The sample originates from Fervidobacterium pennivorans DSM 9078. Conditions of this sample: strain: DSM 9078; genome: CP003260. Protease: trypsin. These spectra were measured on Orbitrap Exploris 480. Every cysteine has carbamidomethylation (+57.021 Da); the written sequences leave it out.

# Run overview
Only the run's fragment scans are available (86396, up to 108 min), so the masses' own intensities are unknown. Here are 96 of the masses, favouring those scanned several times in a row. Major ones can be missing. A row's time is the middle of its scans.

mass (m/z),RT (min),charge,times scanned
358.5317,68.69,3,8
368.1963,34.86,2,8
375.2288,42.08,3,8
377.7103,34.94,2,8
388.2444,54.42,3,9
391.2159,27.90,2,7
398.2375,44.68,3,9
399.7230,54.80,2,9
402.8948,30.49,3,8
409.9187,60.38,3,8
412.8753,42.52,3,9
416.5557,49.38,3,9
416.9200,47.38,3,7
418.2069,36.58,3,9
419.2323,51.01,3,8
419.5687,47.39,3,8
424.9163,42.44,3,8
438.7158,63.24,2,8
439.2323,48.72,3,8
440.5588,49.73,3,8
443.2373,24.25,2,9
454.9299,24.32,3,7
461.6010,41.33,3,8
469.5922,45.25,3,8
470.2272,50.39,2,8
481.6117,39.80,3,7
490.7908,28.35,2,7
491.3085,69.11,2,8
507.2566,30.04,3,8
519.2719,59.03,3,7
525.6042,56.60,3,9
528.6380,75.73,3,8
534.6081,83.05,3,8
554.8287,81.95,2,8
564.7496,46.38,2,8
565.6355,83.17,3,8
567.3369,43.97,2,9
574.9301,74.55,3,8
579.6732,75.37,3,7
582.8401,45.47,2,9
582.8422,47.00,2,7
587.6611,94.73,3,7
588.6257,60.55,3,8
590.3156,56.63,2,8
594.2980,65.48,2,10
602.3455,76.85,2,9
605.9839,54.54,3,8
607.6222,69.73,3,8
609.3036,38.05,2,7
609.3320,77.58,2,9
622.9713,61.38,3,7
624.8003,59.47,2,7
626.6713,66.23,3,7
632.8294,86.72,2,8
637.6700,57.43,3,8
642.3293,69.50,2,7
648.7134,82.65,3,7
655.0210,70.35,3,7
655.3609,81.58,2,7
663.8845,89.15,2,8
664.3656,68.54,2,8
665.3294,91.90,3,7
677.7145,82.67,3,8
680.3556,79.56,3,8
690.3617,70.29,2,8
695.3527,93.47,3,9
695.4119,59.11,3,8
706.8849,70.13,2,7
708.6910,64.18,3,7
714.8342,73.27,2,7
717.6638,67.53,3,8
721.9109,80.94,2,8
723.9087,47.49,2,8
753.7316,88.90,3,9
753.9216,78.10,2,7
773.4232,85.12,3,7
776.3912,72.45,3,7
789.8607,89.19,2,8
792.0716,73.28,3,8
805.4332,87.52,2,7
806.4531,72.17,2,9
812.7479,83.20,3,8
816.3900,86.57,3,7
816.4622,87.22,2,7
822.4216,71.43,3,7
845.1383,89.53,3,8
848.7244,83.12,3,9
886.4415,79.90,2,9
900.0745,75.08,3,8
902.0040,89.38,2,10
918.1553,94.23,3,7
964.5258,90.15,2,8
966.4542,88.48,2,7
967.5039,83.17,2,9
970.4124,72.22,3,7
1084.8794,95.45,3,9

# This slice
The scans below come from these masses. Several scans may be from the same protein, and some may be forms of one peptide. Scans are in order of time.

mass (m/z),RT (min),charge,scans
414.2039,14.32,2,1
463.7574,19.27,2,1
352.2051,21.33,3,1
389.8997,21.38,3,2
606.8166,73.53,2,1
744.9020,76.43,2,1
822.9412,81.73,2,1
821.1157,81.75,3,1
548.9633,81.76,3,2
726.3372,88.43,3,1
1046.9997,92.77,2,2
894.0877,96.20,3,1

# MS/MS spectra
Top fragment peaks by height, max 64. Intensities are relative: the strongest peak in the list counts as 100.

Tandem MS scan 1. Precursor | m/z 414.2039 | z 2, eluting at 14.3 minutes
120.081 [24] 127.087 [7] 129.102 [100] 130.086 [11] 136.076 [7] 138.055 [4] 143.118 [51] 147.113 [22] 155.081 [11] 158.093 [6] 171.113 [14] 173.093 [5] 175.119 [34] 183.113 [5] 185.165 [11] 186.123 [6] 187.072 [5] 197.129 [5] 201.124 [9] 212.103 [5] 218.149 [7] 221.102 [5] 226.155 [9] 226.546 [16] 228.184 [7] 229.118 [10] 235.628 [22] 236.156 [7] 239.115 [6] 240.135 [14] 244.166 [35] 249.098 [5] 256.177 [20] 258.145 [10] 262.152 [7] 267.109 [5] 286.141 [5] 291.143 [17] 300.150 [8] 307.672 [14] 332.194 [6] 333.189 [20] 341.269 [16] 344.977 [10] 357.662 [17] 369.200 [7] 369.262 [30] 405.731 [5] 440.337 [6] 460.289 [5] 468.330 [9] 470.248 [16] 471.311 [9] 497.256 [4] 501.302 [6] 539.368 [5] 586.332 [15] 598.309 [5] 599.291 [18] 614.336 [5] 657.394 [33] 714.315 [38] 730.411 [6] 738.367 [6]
Best match: IDEHASR
Estimated probability: 99%
Peak assignments:
120.081 [24] [none] 127.087 [7] [none] 129.102 [100] [none] 130.086 [11] [none] 136.076 [7] [none] 138.055 [4] [none] 143.118 [51] [none] 147.113 [22] [none] 155.081 [11] [none] 158.093 [6] [y1-NH3] 171.113 [14] [none] 173.093 [5] [none] 175.119 [34] [y1] 183.113 [5] [none] 185.165 [11] [none] 186.123 [6] [none] 187.072 [5] [none] 197.129 [5] [none] 201.124 [9] [a2] 212.103 [5] [none] 218.149 [7] [none] 221.102 [5] [none] 226.155 [9] [none] 226.546 [16] [none] 228.184 [7] [none] 229.118 [10] [b2] 235.628 [22] [y4^2] 236.156 [7] [none] 239.115 [6] [none] 240.135 [14] [none] 244.166 [35] [none] 249.098 [5] [none] 256.177 [20] [none] 258.145 [10] [none] 262.152 [7] [y2] 267.109 [5] [none] 286.141 [5] [none] 291.143 [17] [y5-H2O^2] 300.150 [8] [y5^2] 307.672 [14] [none] 332.194 [6] [none] 333.189 [20] [y3] 341.269 [16] [none] 344.977 [10] [none] 357.662 [17] [y6^2] 369.200 [7] [none] 369.262 [30] [none] 405.731 [5] [none] 440.337 [6] [none] 460.289 [5] [none] 468.330 [9] [none] 470.248 [16] [y4] 471.311 [9] [none] 497.256 [4] [none] 501.302 [6] [none] 539.368 [5] [none] 586.332 [15] [none] 598.309 [5] [none] 599.291 [18] [y5] 614.336 [5] [none] 657.394 [33] [none] 714.315 [38] [y6] 730.411 [6] [none] 738.367 [6] [none]

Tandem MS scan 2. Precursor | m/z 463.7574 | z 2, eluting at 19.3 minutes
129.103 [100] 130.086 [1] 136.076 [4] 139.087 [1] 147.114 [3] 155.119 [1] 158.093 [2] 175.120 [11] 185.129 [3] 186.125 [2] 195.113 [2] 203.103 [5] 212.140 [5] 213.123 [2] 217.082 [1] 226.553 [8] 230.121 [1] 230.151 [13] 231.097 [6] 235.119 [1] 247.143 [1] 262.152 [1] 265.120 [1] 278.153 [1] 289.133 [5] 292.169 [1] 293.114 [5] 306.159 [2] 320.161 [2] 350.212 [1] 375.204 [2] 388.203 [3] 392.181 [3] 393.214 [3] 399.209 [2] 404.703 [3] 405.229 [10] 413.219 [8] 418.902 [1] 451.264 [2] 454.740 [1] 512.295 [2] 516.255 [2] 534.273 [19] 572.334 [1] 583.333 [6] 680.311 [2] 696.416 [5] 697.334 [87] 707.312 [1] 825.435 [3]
Best match: TEIALHSR
Estimated probability: 90%
Peak assignments:
129.103 [100] [none] 130.086 [1] [none] 136.076 [4] [none] 139.087 [1] [none] 147.114 [3] [none] 155.119 [1] [none] 158.093 [2] [y1-NH3] 175.120 [11] [y1] 185.129 [3] [none] 186.125 [2] [none] 195.113 [2] [none] 203.103 [5] [a2] 212.140 [5] [none] 213.123 [2] [none] 217.082 [1] [none] 226.553 [8] [none] 230.121 [1] [none] 230.151 [13] [none] 231.097 [6] [b2] 235.119 [1] [none] 247.143 [1] [none] 262.152 [1] [y2] 265.120 [1] [none] 278.153 [1] [none] 289.133 [5] [none] 292.169 [1] [y5^2] 293.114 [5] [none] 306.159 [2] [none] 320.161 [2] [none] 350.212 [1] [none] 375.204 [2] [none] 388.203 [3] [none] 392.181 [3] [none] 393.214 [3] [none] 399.209 [2] [y3] 404.703 [3] [none] 405.229 [10] [none] 413.219 [8] [none] 418.902 [1] [none] 451.264 [2] [none] 454.740 [1] [none] 512.295 [2] [y4] 516.255 [2] [none] 534.273 [19] [none] 572.334 [1] [none] 583.333 [6] [y5] 680.311 [2] [none] 696.416 [5] [y6] 697.334 [87] [none] 707.312 [1] [none] 825.435 [3] [none]
Likely co-fragmented peptide: TKYEVMR (2+, m/z 463.74): b2 230.151, y2 306.159, b3 393.214, y3 405.229, y4 534.273, y5 697.334, y6 825.435

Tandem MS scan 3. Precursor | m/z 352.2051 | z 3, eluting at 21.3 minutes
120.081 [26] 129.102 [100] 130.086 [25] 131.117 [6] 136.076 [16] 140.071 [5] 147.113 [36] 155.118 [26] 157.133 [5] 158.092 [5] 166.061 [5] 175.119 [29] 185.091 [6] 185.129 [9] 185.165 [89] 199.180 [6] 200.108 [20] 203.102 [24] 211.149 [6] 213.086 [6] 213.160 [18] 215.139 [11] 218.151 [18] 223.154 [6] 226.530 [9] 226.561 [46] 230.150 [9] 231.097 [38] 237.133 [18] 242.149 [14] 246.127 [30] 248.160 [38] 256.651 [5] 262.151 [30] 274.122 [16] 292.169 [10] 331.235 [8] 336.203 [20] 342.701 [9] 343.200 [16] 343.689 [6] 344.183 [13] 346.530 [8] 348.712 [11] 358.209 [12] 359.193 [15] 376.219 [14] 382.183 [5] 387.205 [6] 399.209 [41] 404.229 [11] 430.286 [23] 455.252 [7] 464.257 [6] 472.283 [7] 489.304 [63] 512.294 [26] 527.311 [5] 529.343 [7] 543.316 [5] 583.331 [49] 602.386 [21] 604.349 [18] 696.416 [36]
Compared with scan 2, this peptide measures about 128.09 Da heavier. The peaks in common include scan 2's y1, y2, y3, y4, y5, y5^2 and y6. Moved by the same mass: that scan's b2 to 359.193 (b3 here).
Best match: KTEIALHSR
Estimated probability: 99%
Peak assignments:
120.081 [26] [none] 129.102 [100] [none] 130.086 [25] [none] 131.117 [6] [none] 136.076 [16] [none] 140.071 [5] [none] 147.113 [36] [none] 155.118 [26] [none] 157.133 [5] [none] 158.092 [5] [y1-NH3] 166.061 [5] [none] 175.119 [29] [y1] 185.091 [6] [none] 185.129 [9] [none] 185.165 [89] [none] 199.180 [6] [none] 200.108 [20] [y3^2] 203.102 [24] [none] 211.149 [6] [none] 213.086 [6] [none] 213.160 [18] [none] 215.139 [11] [none] 218.151 [18] [none] 223.154 [6] [none] 226.530 [9] [none] 226.561 [46] [none] 230.150 [9] [b2] 231.097 [38] [none] 237.133 [18] [none] 242.149 [14] [none] 246.127 [30] [none] 248.160 [38] [none] 256.651 [5] [y4^2] 262.151 [30] [y2] 274.122 [16] [none] 292.169 [10] [y5^2] 331.235 [8] [none] 336.203 [20] [none] 342.701 [9] [none] 343.200 [16] [none] 343.689 [6] [none] 344.183 [13] [internal TEI] 346.530 [8] [p-NH3^3] 348.712 [11] [y6^2] 358.209 [12] [none] 359.193 [15] [b3] 376.219 [14] [none] 382.183 [5] [y3-NH3] 387.205 [6] [none] 399.209 [41] [y3] 404.229 [11] [y7-H2O^2] 430.286 [23] [none] 455.252 [7] [b4-NH3] 464.257 [6] [none] 472.283 [7] [none] 489.304 [63] [none] 512.294 [26] [y4] 527.311 [5] [none] 529.343 [7] [none] 543.316 [5] [b5] 583.331 [49] [y5] 602.386 [21] [none] 604.349 [18] [none] 696.416 [36] [y6]

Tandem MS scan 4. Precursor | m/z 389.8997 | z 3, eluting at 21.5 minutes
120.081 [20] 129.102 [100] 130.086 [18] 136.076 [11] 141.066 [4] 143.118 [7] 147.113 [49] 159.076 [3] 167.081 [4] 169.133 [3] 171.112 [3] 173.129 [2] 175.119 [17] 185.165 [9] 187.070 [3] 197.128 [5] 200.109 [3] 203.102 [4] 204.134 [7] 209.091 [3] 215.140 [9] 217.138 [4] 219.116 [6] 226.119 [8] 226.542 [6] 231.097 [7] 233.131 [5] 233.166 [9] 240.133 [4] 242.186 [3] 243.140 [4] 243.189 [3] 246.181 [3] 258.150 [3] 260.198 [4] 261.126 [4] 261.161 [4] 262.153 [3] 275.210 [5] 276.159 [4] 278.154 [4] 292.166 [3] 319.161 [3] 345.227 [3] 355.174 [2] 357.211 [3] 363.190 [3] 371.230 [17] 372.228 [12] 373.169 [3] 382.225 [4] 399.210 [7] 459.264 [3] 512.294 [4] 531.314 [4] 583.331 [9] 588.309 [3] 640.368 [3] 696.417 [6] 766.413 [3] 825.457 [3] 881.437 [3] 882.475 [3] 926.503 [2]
Against scan 3, this peptide measures about 113.08 Da heavier. Shared peaks include scan 3's y1, y2, y3, y3^2, y4, y5, y5^2 and y6.
Best match: IKTEIALHSR
Estimated probability: 90%
Peak assignments:
120.081 [20] [none] 129.102 [100] [none] 130.086 [18] [none] 136.076 [11] [none] 141.066 [4] [none] 143.118 [7] [none] 147.113 [49] [none] 159.076 [3] [none] 167.081 [4] [none] 169.133 [3] [none] 171.112 [3] [none] 173.129 [2] [none] 175.119 [17] [y1] 185.165 [9] [none] 187.070 [3] [none] 197.128 [5] [none] 200.109 [3] [y3^2] 203.102 [4] [none] 204.134 [7] [none] 209.091 [3] [none] 215.140 [9] [none] 217.138 [4] [none] 219.116 [6] [none] 226.119 [8] [none] 226.542 [6] [none] 231.097 [7] [none] 233.131 [5] [none] 233.166 [9] [none] 240.133 [4] [none] 242.186 [3] [b2] 243.140 [4] [none] 243.189 [3] [none] 246.181 [3] [none] 258.150 [3] [none] 260.198 [4] [none] 261.126 [4] [none] 261.161 [4] [none] 262.153 [3] [y2] 275.210 [5] [none] 276.159 [4] [none] 278.154 [4] [none] 292.166 [3] [y5^2] 319.161 [3] [none] 345.227 [3] [none] 355.174 [2] [none] 357.211 [3] [none] 363.190 [3] [none] 371.230 [17] [none] 372.228 [12] [none] 373.169 [3] [none] 382.225 [4] [none] 399.210 [7] [y3] 459.264 [3] [none] 512.294 [4] [y4] 531.314 [4] [none] 583.331 [9] [y5] 588.309 [3] [none] 640.368 [3] [none] 696.417 [6] [y6] 766.413 [3] [none] 825.457 [3] [y7] 881.437 [3] [none] 882.475 [3] [none] 926.503 [2] [y8]

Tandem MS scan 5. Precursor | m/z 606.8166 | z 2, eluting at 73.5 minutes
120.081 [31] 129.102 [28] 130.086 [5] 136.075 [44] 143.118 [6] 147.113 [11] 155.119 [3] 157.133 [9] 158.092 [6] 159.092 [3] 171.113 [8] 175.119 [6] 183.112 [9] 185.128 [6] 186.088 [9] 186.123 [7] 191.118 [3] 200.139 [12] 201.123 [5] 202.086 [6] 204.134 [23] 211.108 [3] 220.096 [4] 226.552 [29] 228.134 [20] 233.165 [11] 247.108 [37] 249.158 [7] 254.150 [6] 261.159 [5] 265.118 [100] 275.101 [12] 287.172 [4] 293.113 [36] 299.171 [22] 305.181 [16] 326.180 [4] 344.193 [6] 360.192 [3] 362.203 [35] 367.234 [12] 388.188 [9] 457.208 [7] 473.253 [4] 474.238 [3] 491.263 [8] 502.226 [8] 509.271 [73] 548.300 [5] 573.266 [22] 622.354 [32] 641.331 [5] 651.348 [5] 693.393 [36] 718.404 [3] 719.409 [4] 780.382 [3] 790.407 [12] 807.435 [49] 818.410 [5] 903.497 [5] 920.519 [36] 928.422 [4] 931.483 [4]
Best match: EYLNAIFGTGK
Estimated probability: 99%
Peak assignments:
120.081 [31] [F immonium] 129.102 [28] [y1-H2O] 130.086 [5] [y1-NH3] 136.075 [44] [Y immonium] 143.118 [6] [none] 147.113 [11] [y1] 155.119 [3] [none] 157.133 [9] [internal AI-CO] 158.092 [6] [internal NA-CO] 159.092 [3] [none] 171.113 [8] [none] 175.119 [6] [none] 183.112 [9] [none] 185.128 [6] [internal AI] 186.088 [9] [internal NA] 186.123 [7] [y2-H2O] 191.118 [3] [none] 200.139 [12] [internal LN-CO] 201.123 [5] [none] 202.086 [6] [none] 204.134 [23] [y2] 211.108 [3] [none] 220.096 [4] [none] 226.552 [29] [none] 228.134 [20] [internal LN] 233.165 [11] [internal IF-CO] 247.108 [37] [none] 249.158 [7] [none] 254.150 [6] [none] 261.159 [5] [internal IF] 265.118 [100] [a2] 275.101 [12] [b2-H2O] 287.172 [4] [y3-H2O] 293.113 [36] [b2] 299.171 [22] [internal LNA] 305.181 [16] [y3] 326.180 [4] [none] 344.193 [6] [y4-H2O] 360.192 [3] [none] 362.203 [35] [y4] 367.234 [12] [none] 388.188 [9] [b3-H2O] 457.208 [7] [none] 473.253 [4] [none] 474.238 [3] [none] 491.263 [8] [y5-H2O] 502.226 [8] [b4-H2O] 509.271 [73] [y5] 548.300 [5] [none] 573.266 [22] [b5-H2O] 622.354 [32] [y6] 641.331 [5] [none] 651.348 [5] [none] 693.393 [36] [y7] 718.404 [3] [none] 719.409 [4] [none] 780.382 [3] [none] 790.407 [12] [y8-NH3] 807.435 [49] [y8] 818.410 [5] [none] 903.497 [5] [y9-NH3] 920.519 [36] [y9] 928.422 [4] [none] 931.483 [4] [none]

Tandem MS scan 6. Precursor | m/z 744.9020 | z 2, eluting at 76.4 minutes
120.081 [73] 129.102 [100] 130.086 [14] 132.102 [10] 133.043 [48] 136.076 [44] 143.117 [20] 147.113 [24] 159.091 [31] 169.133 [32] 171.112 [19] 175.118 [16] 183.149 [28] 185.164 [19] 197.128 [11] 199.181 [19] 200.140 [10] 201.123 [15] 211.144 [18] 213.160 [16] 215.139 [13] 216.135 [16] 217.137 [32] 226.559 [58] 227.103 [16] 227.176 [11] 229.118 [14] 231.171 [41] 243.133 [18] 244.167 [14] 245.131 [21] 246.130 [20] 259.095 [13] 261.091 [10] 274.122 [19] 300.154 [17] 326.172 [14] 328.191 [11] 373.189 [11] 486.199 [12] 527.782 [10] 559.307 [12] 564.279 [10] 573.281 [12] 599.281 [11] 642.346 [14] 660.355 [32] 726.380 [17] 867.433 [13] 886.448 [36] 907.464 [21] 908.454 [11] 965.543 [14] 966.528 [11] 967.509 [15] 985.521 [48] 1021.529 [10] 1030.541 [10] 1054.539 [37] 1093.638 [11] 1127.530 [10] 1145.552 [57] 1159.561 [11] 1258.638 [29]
Best match: no peptide assigned

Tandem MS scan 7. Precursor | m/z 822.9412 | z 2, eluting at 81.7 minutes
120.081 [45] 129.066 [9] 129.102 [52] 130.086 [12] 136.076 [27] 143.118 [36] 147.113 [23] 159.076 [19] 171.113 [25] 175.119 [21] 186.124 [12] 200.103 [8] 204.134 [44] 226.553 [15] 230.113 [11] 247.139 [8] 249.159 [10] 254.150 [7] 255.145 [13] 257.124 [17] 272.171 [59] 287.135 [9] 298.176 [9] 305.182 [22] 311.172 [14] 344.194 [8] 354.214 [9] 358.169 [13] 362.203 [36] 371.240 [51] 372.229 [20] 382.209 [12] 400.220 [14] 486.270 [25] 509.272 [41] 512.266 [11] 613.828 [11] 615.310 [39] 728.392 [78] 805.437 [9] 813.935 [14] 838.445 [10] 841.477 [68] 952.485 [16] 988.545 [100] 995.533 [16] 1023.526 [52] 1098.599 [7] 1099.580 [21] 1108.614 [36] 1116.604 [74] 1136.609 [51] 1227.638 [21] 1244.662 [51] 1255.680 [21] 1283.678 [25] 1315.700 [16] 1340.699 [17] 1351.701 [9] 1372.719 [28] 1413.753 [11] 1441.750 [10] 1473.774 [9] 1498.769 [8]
Compared with scan 5, this peptide measures about 432.25 Da heavier. The peaks in common include that scan's y1, y2, y3, y4 and y5.
Best match: YIREYLNAIFGTGK
Estimated probability: 99%
Peak assignments:
120.081 [45] [F immonium] 129.066 [9] [none] 129.102 [52] [y1-H2O] 130.086 [12] [y1-NH3] 136.076 [27] [Y immonium] 143.118 [36] [none] 147.113 [23] [y1] 159.076 [19] [none] 171.113 [25] [none] 175.119 [21] [none] 186.124 [12] [y2-H2O] 200.103 [8] [none] 204.134 [44] [y2] 226.553 [15] [none] 230.113 [11] [none] 247.139 [8] [none] 249.159 [10] [a2] 254.150 [7] [none] 255.145 [13] [none] 257.124 [17] [none] 272.171 [59] [none] 287.135 [9] [none] 298.176 [9] [none] 305.182 [22] [y3] 311.172 [14] [none] 344.194 [8] [y4-H2O] 354.214 [9] [none] 358.169 [13] [none] 362.203 [36] [y4] 371.240 [51] [none] 372.229 [20] [none] 382.209 [12] [none] 400.220 [14] [none] 486.270 [25] [none] 509.272 [41] [y5] 512.266 [11] [b8^2] 613.828 [11] [none] 615.310 [39] [none] 728.392 [78] [none] 805.437 [9] [none] 813.935 [14] [p-H2O^2] 838.445 [10] [b6] 841.477 [68] [none] 952.485 [16] [b7] 988.545 [100] [none] 995.533 [16] [a8] 1023.526 [52] [b8] 1098.599 [7] [none] 1099.580 [21] [none] 1108.614 [36] [a9] 1116.604 [74] [none] 1136.609 [51] [b9] 1227.638 [21] [none] 1244.662 [51] [none] 1255.680 [21] [a10] 1283.678 [25] [b10] 1315.700 [16] [none] 1340.699 [17] [b11] 1351.701 [9] [y12-NH3] 1372.719 [28] [none] 1413.753 [11] [a12] 1441.750 [10] [b12] 1473.774 [9] [none] 1498.769 [8] [b13]

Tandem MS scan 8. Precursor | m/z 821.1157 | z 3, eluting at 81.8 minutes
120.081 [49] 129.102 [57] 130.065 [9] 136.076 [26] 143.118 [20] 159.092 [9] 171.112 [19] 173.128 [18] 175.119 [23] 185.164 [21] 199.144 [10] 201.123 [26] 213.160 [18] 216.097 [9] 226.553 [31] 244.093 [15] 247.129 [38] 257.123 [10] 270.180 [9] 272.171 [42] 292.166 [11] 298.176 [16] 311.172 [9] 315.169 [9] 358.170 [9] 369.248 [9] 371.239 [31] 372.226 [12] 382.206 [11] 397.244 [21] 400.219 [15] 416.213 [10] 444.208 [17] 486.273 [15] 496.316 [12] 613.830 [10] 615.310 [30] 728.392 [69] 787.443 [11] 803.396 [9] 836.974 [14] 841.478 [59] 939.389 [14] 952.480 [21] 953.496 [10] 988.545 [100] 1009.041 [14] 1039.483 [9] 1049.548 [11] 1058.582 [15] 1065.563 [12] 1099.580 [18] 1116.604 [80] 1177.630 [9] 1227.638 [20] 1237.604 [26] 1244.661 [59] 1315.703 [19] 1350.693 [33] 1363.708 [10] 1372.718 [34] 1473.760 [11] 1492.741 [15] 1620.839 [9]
Best match: no peptide assigned

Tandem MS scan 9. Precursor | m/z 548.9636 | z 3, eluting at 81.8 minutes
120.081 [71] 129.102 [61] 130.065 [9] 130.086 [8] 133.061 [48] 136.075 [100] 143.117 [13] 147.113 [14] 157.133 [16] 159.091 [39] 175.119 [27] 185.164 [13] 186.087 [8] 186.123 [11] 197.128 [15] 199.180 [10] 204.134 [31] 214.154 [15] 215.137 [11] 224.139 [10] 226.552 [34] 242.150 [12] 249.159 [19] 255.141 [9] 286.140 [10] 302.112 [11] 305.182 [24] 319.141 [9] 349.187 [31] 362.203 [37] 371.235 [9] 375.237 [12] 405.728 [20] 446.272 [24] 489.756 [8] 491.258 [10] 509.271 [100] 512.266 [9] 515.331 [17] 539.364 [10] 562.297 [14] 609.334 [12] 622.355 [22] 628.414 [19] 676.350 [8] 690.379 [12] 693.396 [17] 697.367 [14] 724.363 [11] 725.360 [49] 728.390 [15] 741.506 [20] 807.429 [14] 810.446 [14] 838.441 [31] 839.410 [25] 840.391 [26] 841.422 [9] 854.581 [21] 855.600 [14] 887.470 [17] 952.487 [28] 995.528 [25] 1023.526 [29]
The same neutral mass as scan 7, in a different charge state and at about the same time. Recurring here: that scan's b7, b8, b8^2, y1, y2, y3, y4 and y5.
Best match: YIREYLNAIFGTGK
Estimated probability: 99%
Peak assignments:
120.081 [71] [F immonium] 129.102 [61] [y1-H2O] 130.065 [9] [none] 130.086 [8] [y1-NH3] 133.061 [48] [none] 136.075 [100] [Y immonium] 143.117 [13] [none] 147.113 [14] [y1] 157.133 [16] [none] 159.091 [39] [none] 175.119 [27] [none] 185.164 [13] [none] 186.087 [8] [internal NA] 186.123 [11] [y2-H2O] 197.128 [15] [none] 199.180 [10] [none] 204.134 [31] [y2] 214.154 [15] [none] 215.137 [11] [none] 224.139 [10] [none] 226.552 [34] [none] 242.150 [12] [none] 249.159 [19] [a2] 255.141 [9] [y5^2] 286.140 [10] [none] 302.112 [11] [none] 305.182 [24] [y3] 319.141 [9] [none] 349.187 [31] [none] 362.203 [37] [y4] 371.235 [9] [none] 375.237 [12] [none] 405.728 [20] [none] 446.272 [24] [none] 489.756 [8] [none] 491.258 [10] [y5-H2O] 509.271 [100] [y5] 512.266 [9] [b8^2] 515.331 [17] [none] 539.364 [10] [none] 562.297 [14] [b4] 609.334 [12] [none] 622.355 [22] [y6] 628.414 [19] [none] 676.350 [8] [y12-NH3^2] 690.379 [12] [none] 693.396 [17] [y7] 697.367 [14] [a5] 724.363 [11] [none] 725.360 [49] [b5] 728.390 [15] [none] 741.506 [20] [none] 807.429 [14] [y8] 810.446 [14] [a6] 838.441 [31] [b6] 839.410 [25] [none] 840.391 [26] [none] 841.422 [9] [none] 854.581 [21] [none] 855.600 [14] [none] 887.470 [17] [none] 952.487 [28] [b7] 995.528 [25] [a8] 1023.526 [29] [b8]

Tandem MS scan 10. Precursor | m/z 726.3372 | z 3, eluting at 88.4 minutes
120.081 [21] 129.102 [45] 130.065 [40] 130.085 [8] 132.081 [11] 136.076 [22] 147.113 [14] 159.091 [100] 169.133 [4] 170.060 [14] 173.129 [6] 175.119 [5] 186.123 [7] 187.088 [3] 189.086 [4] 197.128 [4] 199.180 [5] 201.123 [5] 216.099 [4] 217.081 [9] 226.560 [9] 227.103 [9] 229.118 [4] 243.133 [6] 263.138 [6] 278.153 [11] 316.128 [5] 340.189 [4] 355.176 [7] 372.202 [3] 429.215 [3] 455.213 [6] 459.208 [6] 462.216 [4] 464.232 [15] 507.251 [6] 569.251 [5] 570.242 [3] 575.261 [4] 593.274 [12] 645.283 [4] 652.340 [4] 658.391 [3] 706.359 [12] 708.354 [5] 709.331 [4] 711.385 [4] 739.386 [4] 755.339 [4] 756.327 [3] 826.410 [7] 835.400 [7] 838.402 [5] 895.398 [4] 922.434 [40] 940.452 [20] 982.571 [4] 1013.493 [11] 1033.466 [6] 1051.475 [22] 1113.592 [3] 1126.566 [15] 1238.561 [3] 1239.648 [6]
Best match: WGKPEIDNWESEIEWMK
Estimated probability: 99%
Peak assignments:
120.081 [21] [none] 129.102 [45] [y1-H2O] 130.065 [40] [none] 130.085 [8] [y1-NH3] 132.081 [11] [none] 136.076 [22] [none] 147.113 [14] [y1] 159.091 [100] [W immonium] 169.133 [4] [none] 170.060 [14] [none] 173.129 [6] [none] 175.119 [5] [none] 186.123 [7] [internal GK] 187.088 [3] [none] 189.086 [4] [internal ES-CO] 197.128 [4] [none] 199.180 [5] [none] 201.123 [5] [internal ID-CO] 216.099 [4] [none] 217.081 [9] [internal ES] 226.560 [9] [none] 227.103 [9] [internal PE] 229.118 [4] [internal ID] 243.133 [6] [internal EI] 263.138 [6] [none] 278.153 [11] [y2] 316.128 [5] [internal WE] 340.189 [4] [internal PEI] 355.176 [7] [b3-NH3] 372.202 [3] [b3] 429.215 [3] [internal IEW] 455.213 [6] [internal PEID] 459.208 [6] [internal ESEI] 462.216 [4] [b8-NH3^2] 464.232 [15] [y3] 507.251 [6] [none] 569.251 [5] [none] 570.242 [3] [none] 575.261 [4] [y4-H2O] 593.274 [12] [y4] 645.283 [4] [none] 652.340 [4] [none] 658.391 [3] [none] 706.359 [12] [y5] 708.354 [5] [none] 709.331 [4] [none] 711.385 [4] [b6] 739.386 [4] [none] 755.339 [4] [internal PEIDNW] 756.327 [3] [none] 826.410 [7] [b7] 835.400 [7] [y6] 838.402 [5] [none] 895.398 [4] [none] 922.434 [40] [y7] 940.452 [20] [b8] 982.571 [4] [none] 1013.493 [11] [none] 1033.466 [6] [y8-H2O] 1051.475 [22] [y8] 1113.592 [3] [none] 1126.566 [15] [none] 1238.561 [3] [none] 1239.648 [6] [none]

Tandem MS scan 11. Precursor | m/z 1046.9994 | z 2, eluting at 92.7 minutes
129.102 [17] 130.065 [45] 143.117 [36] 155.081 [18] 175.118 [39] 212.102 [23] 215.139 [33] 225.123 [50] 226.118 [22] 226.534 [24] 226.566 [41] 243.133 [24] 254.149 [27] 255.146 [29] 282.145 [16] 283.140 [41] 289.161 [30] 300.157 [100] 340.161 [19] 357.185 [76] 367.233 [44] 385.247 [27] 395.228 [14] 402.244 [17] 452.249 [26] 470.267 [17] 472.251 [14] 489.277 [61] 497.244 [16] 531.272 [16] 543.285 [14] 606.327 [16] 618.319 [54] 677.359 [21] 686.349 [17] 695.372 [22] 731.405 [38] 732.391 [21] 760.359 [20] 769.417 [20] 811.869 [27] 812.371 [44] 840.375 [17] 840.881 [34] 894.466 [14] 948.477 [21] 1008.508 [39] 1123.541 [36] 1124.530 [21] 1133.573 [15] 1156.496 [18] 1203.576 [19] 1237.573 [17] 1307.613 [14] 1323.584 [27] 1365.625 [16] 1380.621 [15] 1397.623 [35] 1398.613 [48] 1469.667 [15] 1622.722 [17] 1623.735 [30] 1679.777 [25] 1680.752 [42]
Best match: no peptide assigned

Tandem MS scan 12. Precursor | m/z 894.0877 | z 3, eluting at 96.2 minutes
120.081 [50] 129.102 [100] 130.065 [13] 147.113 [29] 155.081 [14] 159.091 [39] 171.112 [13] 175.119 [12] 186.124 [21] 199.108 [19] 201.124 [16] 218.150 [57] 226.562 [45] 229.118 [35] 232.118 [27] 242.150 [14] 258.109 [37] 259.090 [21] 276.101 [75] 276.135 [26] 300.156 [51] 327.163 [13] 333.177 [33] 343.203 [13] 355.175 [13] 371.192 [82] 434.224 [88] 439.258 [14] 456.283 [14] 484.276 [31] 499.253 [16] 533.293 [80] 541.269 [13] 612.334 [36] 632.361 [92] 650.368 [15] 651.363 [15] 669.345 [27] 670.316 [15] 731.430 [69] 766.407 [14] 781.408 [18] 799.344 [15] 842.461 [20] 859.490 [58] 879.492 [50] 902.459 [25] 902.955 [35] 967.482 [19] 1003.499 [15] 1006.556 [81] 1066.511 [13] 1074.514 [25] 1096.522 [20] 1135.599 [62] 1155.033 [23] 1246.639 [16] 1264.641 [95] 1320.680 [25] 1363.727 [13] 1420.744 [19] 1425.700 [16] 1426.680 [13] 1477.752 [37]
Against scan 10, this peptide measures about 503.25 Da heavier. Shifted by that mass: that scan's y1 to 650.368 (y5 here), y2 to 781.408 (y6 here), y3 to 967.482 (y7 here), y4 to 1096.522 (y8 here), y7 to 1425.700 (y11 here).
Best match: WGKPEIDNWESEIEWMKEFAR
Estimated probability: 90%
Peak assignments:
120.081 [50] [F immonium] 129.102 [100] [none] 130.065 [13] [none] 147.113 [29] [none] 155.081 [14] [none] 159.091 [39] [W immonium] 171.112 [13] [none] 175.119 [12] [y1] 186.124 [21] [none] 199.108 [19] [none] 201.124 [16] [none] 218.150 [57] [none] 226.562 [45] [none] 229.118 [35] [none] 232.118 [27] [none] 242.150 [14] [none] 258.109 [37] [none] 259.090 [21] [none] 276.101 [75] [none] 276.135 [26] [none] 300.156 [51] [none] 327.163 [13] [none] 333.177 [33] [none] 343.203 [13] [none] 355.175 [13] [b3-NH3] 371.192 [82] [none] 434.224 [88] [none] 439.258 [14] [none] 456.283 [14] [none] 484.276 [31] [none] 499.253 [16] [none] 533.293 [80] [none] 541.269 [13] [none] 612.334 [36] [none] 632.361 [92] [y5-H2O] 650.368 [15] [y5] 651.363 [15] [none] 669.345 [27] [none] 670.316 [15] [none] 731.430 [69] [none] 766.407 [14] [none] 781.408 [18] [y6] 799.344 [15] [none] 842.461 [20] [none] 859.490 [58] [none] 879.492 [50] [none] 902.459 [25] [none] 902.955 [35] [none] 967.482 [19] [y7] 1003.499 [15] [none] 1006.556 [81] [none] 1066.511 [13] [none] 1074.514 [25] [none] 1096.522 [20] [y8] 1135.599 [62] [none] 1155.033 [23] [y18^2] 1246.639 [16] [none] 1264.641 [95] [none] 1320.680 [25] [none] 1363.727 [13] [none] 1420.744 [19] [none] 1425.700 [16] [y11] 1426.680 [13] [none] 1477.752 [37] [none]
Likely co-fragmented peptide: LDAALQGPLPTQGGVEEFQVVVTDAK (3+, m/z 894.80): y1 147.113, y2 218.150, b2 229.118, b3 300.156, y3 333.177, b4 371.192, y4 434.224, b5 484.276, y5 533.293, b6 612.334, y7 731.430, b8 766.407, y8 859.490, b9 879.492, y9 1006.556, y10 1135.599, y11 1264.641, y13 1420.744, y14 1477.752

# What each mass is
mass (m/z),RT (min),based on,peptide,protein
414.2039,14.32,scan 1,IDEHASR,CotH protein (H9UEC7)
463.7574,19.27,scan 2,TEIALHSR,CotH protein (H9UEC7)
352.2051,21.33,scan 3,KTEIALHSR,CotH protein (H9UEC7)
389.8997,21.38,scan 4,IKTEIALHSR,CotH protein (H9UEC7)
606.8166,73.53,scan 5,EYLNAIFGTGK,CotH protein (H9UEC7)
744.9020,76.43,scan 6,unassigned,-
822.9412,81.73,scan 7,YIREYLNAIFGTGK,CotH protein (H9UEC7)
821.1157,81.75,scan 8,unassigned,-
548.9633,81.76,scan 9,YIREYLNAIFGTGK,CotH protein (H9UEC7)
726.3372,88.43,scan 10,WGKPEIDNWESEIEWMK,CotH protein (H9UEC7)
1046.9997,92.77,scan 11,unassigned,-
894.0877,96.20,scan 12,WGKPEIDNWESEIEWMKEFAR,CotH protein (H9UEC7)

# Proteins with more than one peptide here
- Scans 1, 2, 3, 4, 5, 7, 9, 10 and 12: 8 peptides of CotH protein (Ferpe_1819, H9UEC7). These scans cover residues 470-486, 488-508 and 513-526 of its 526 residues.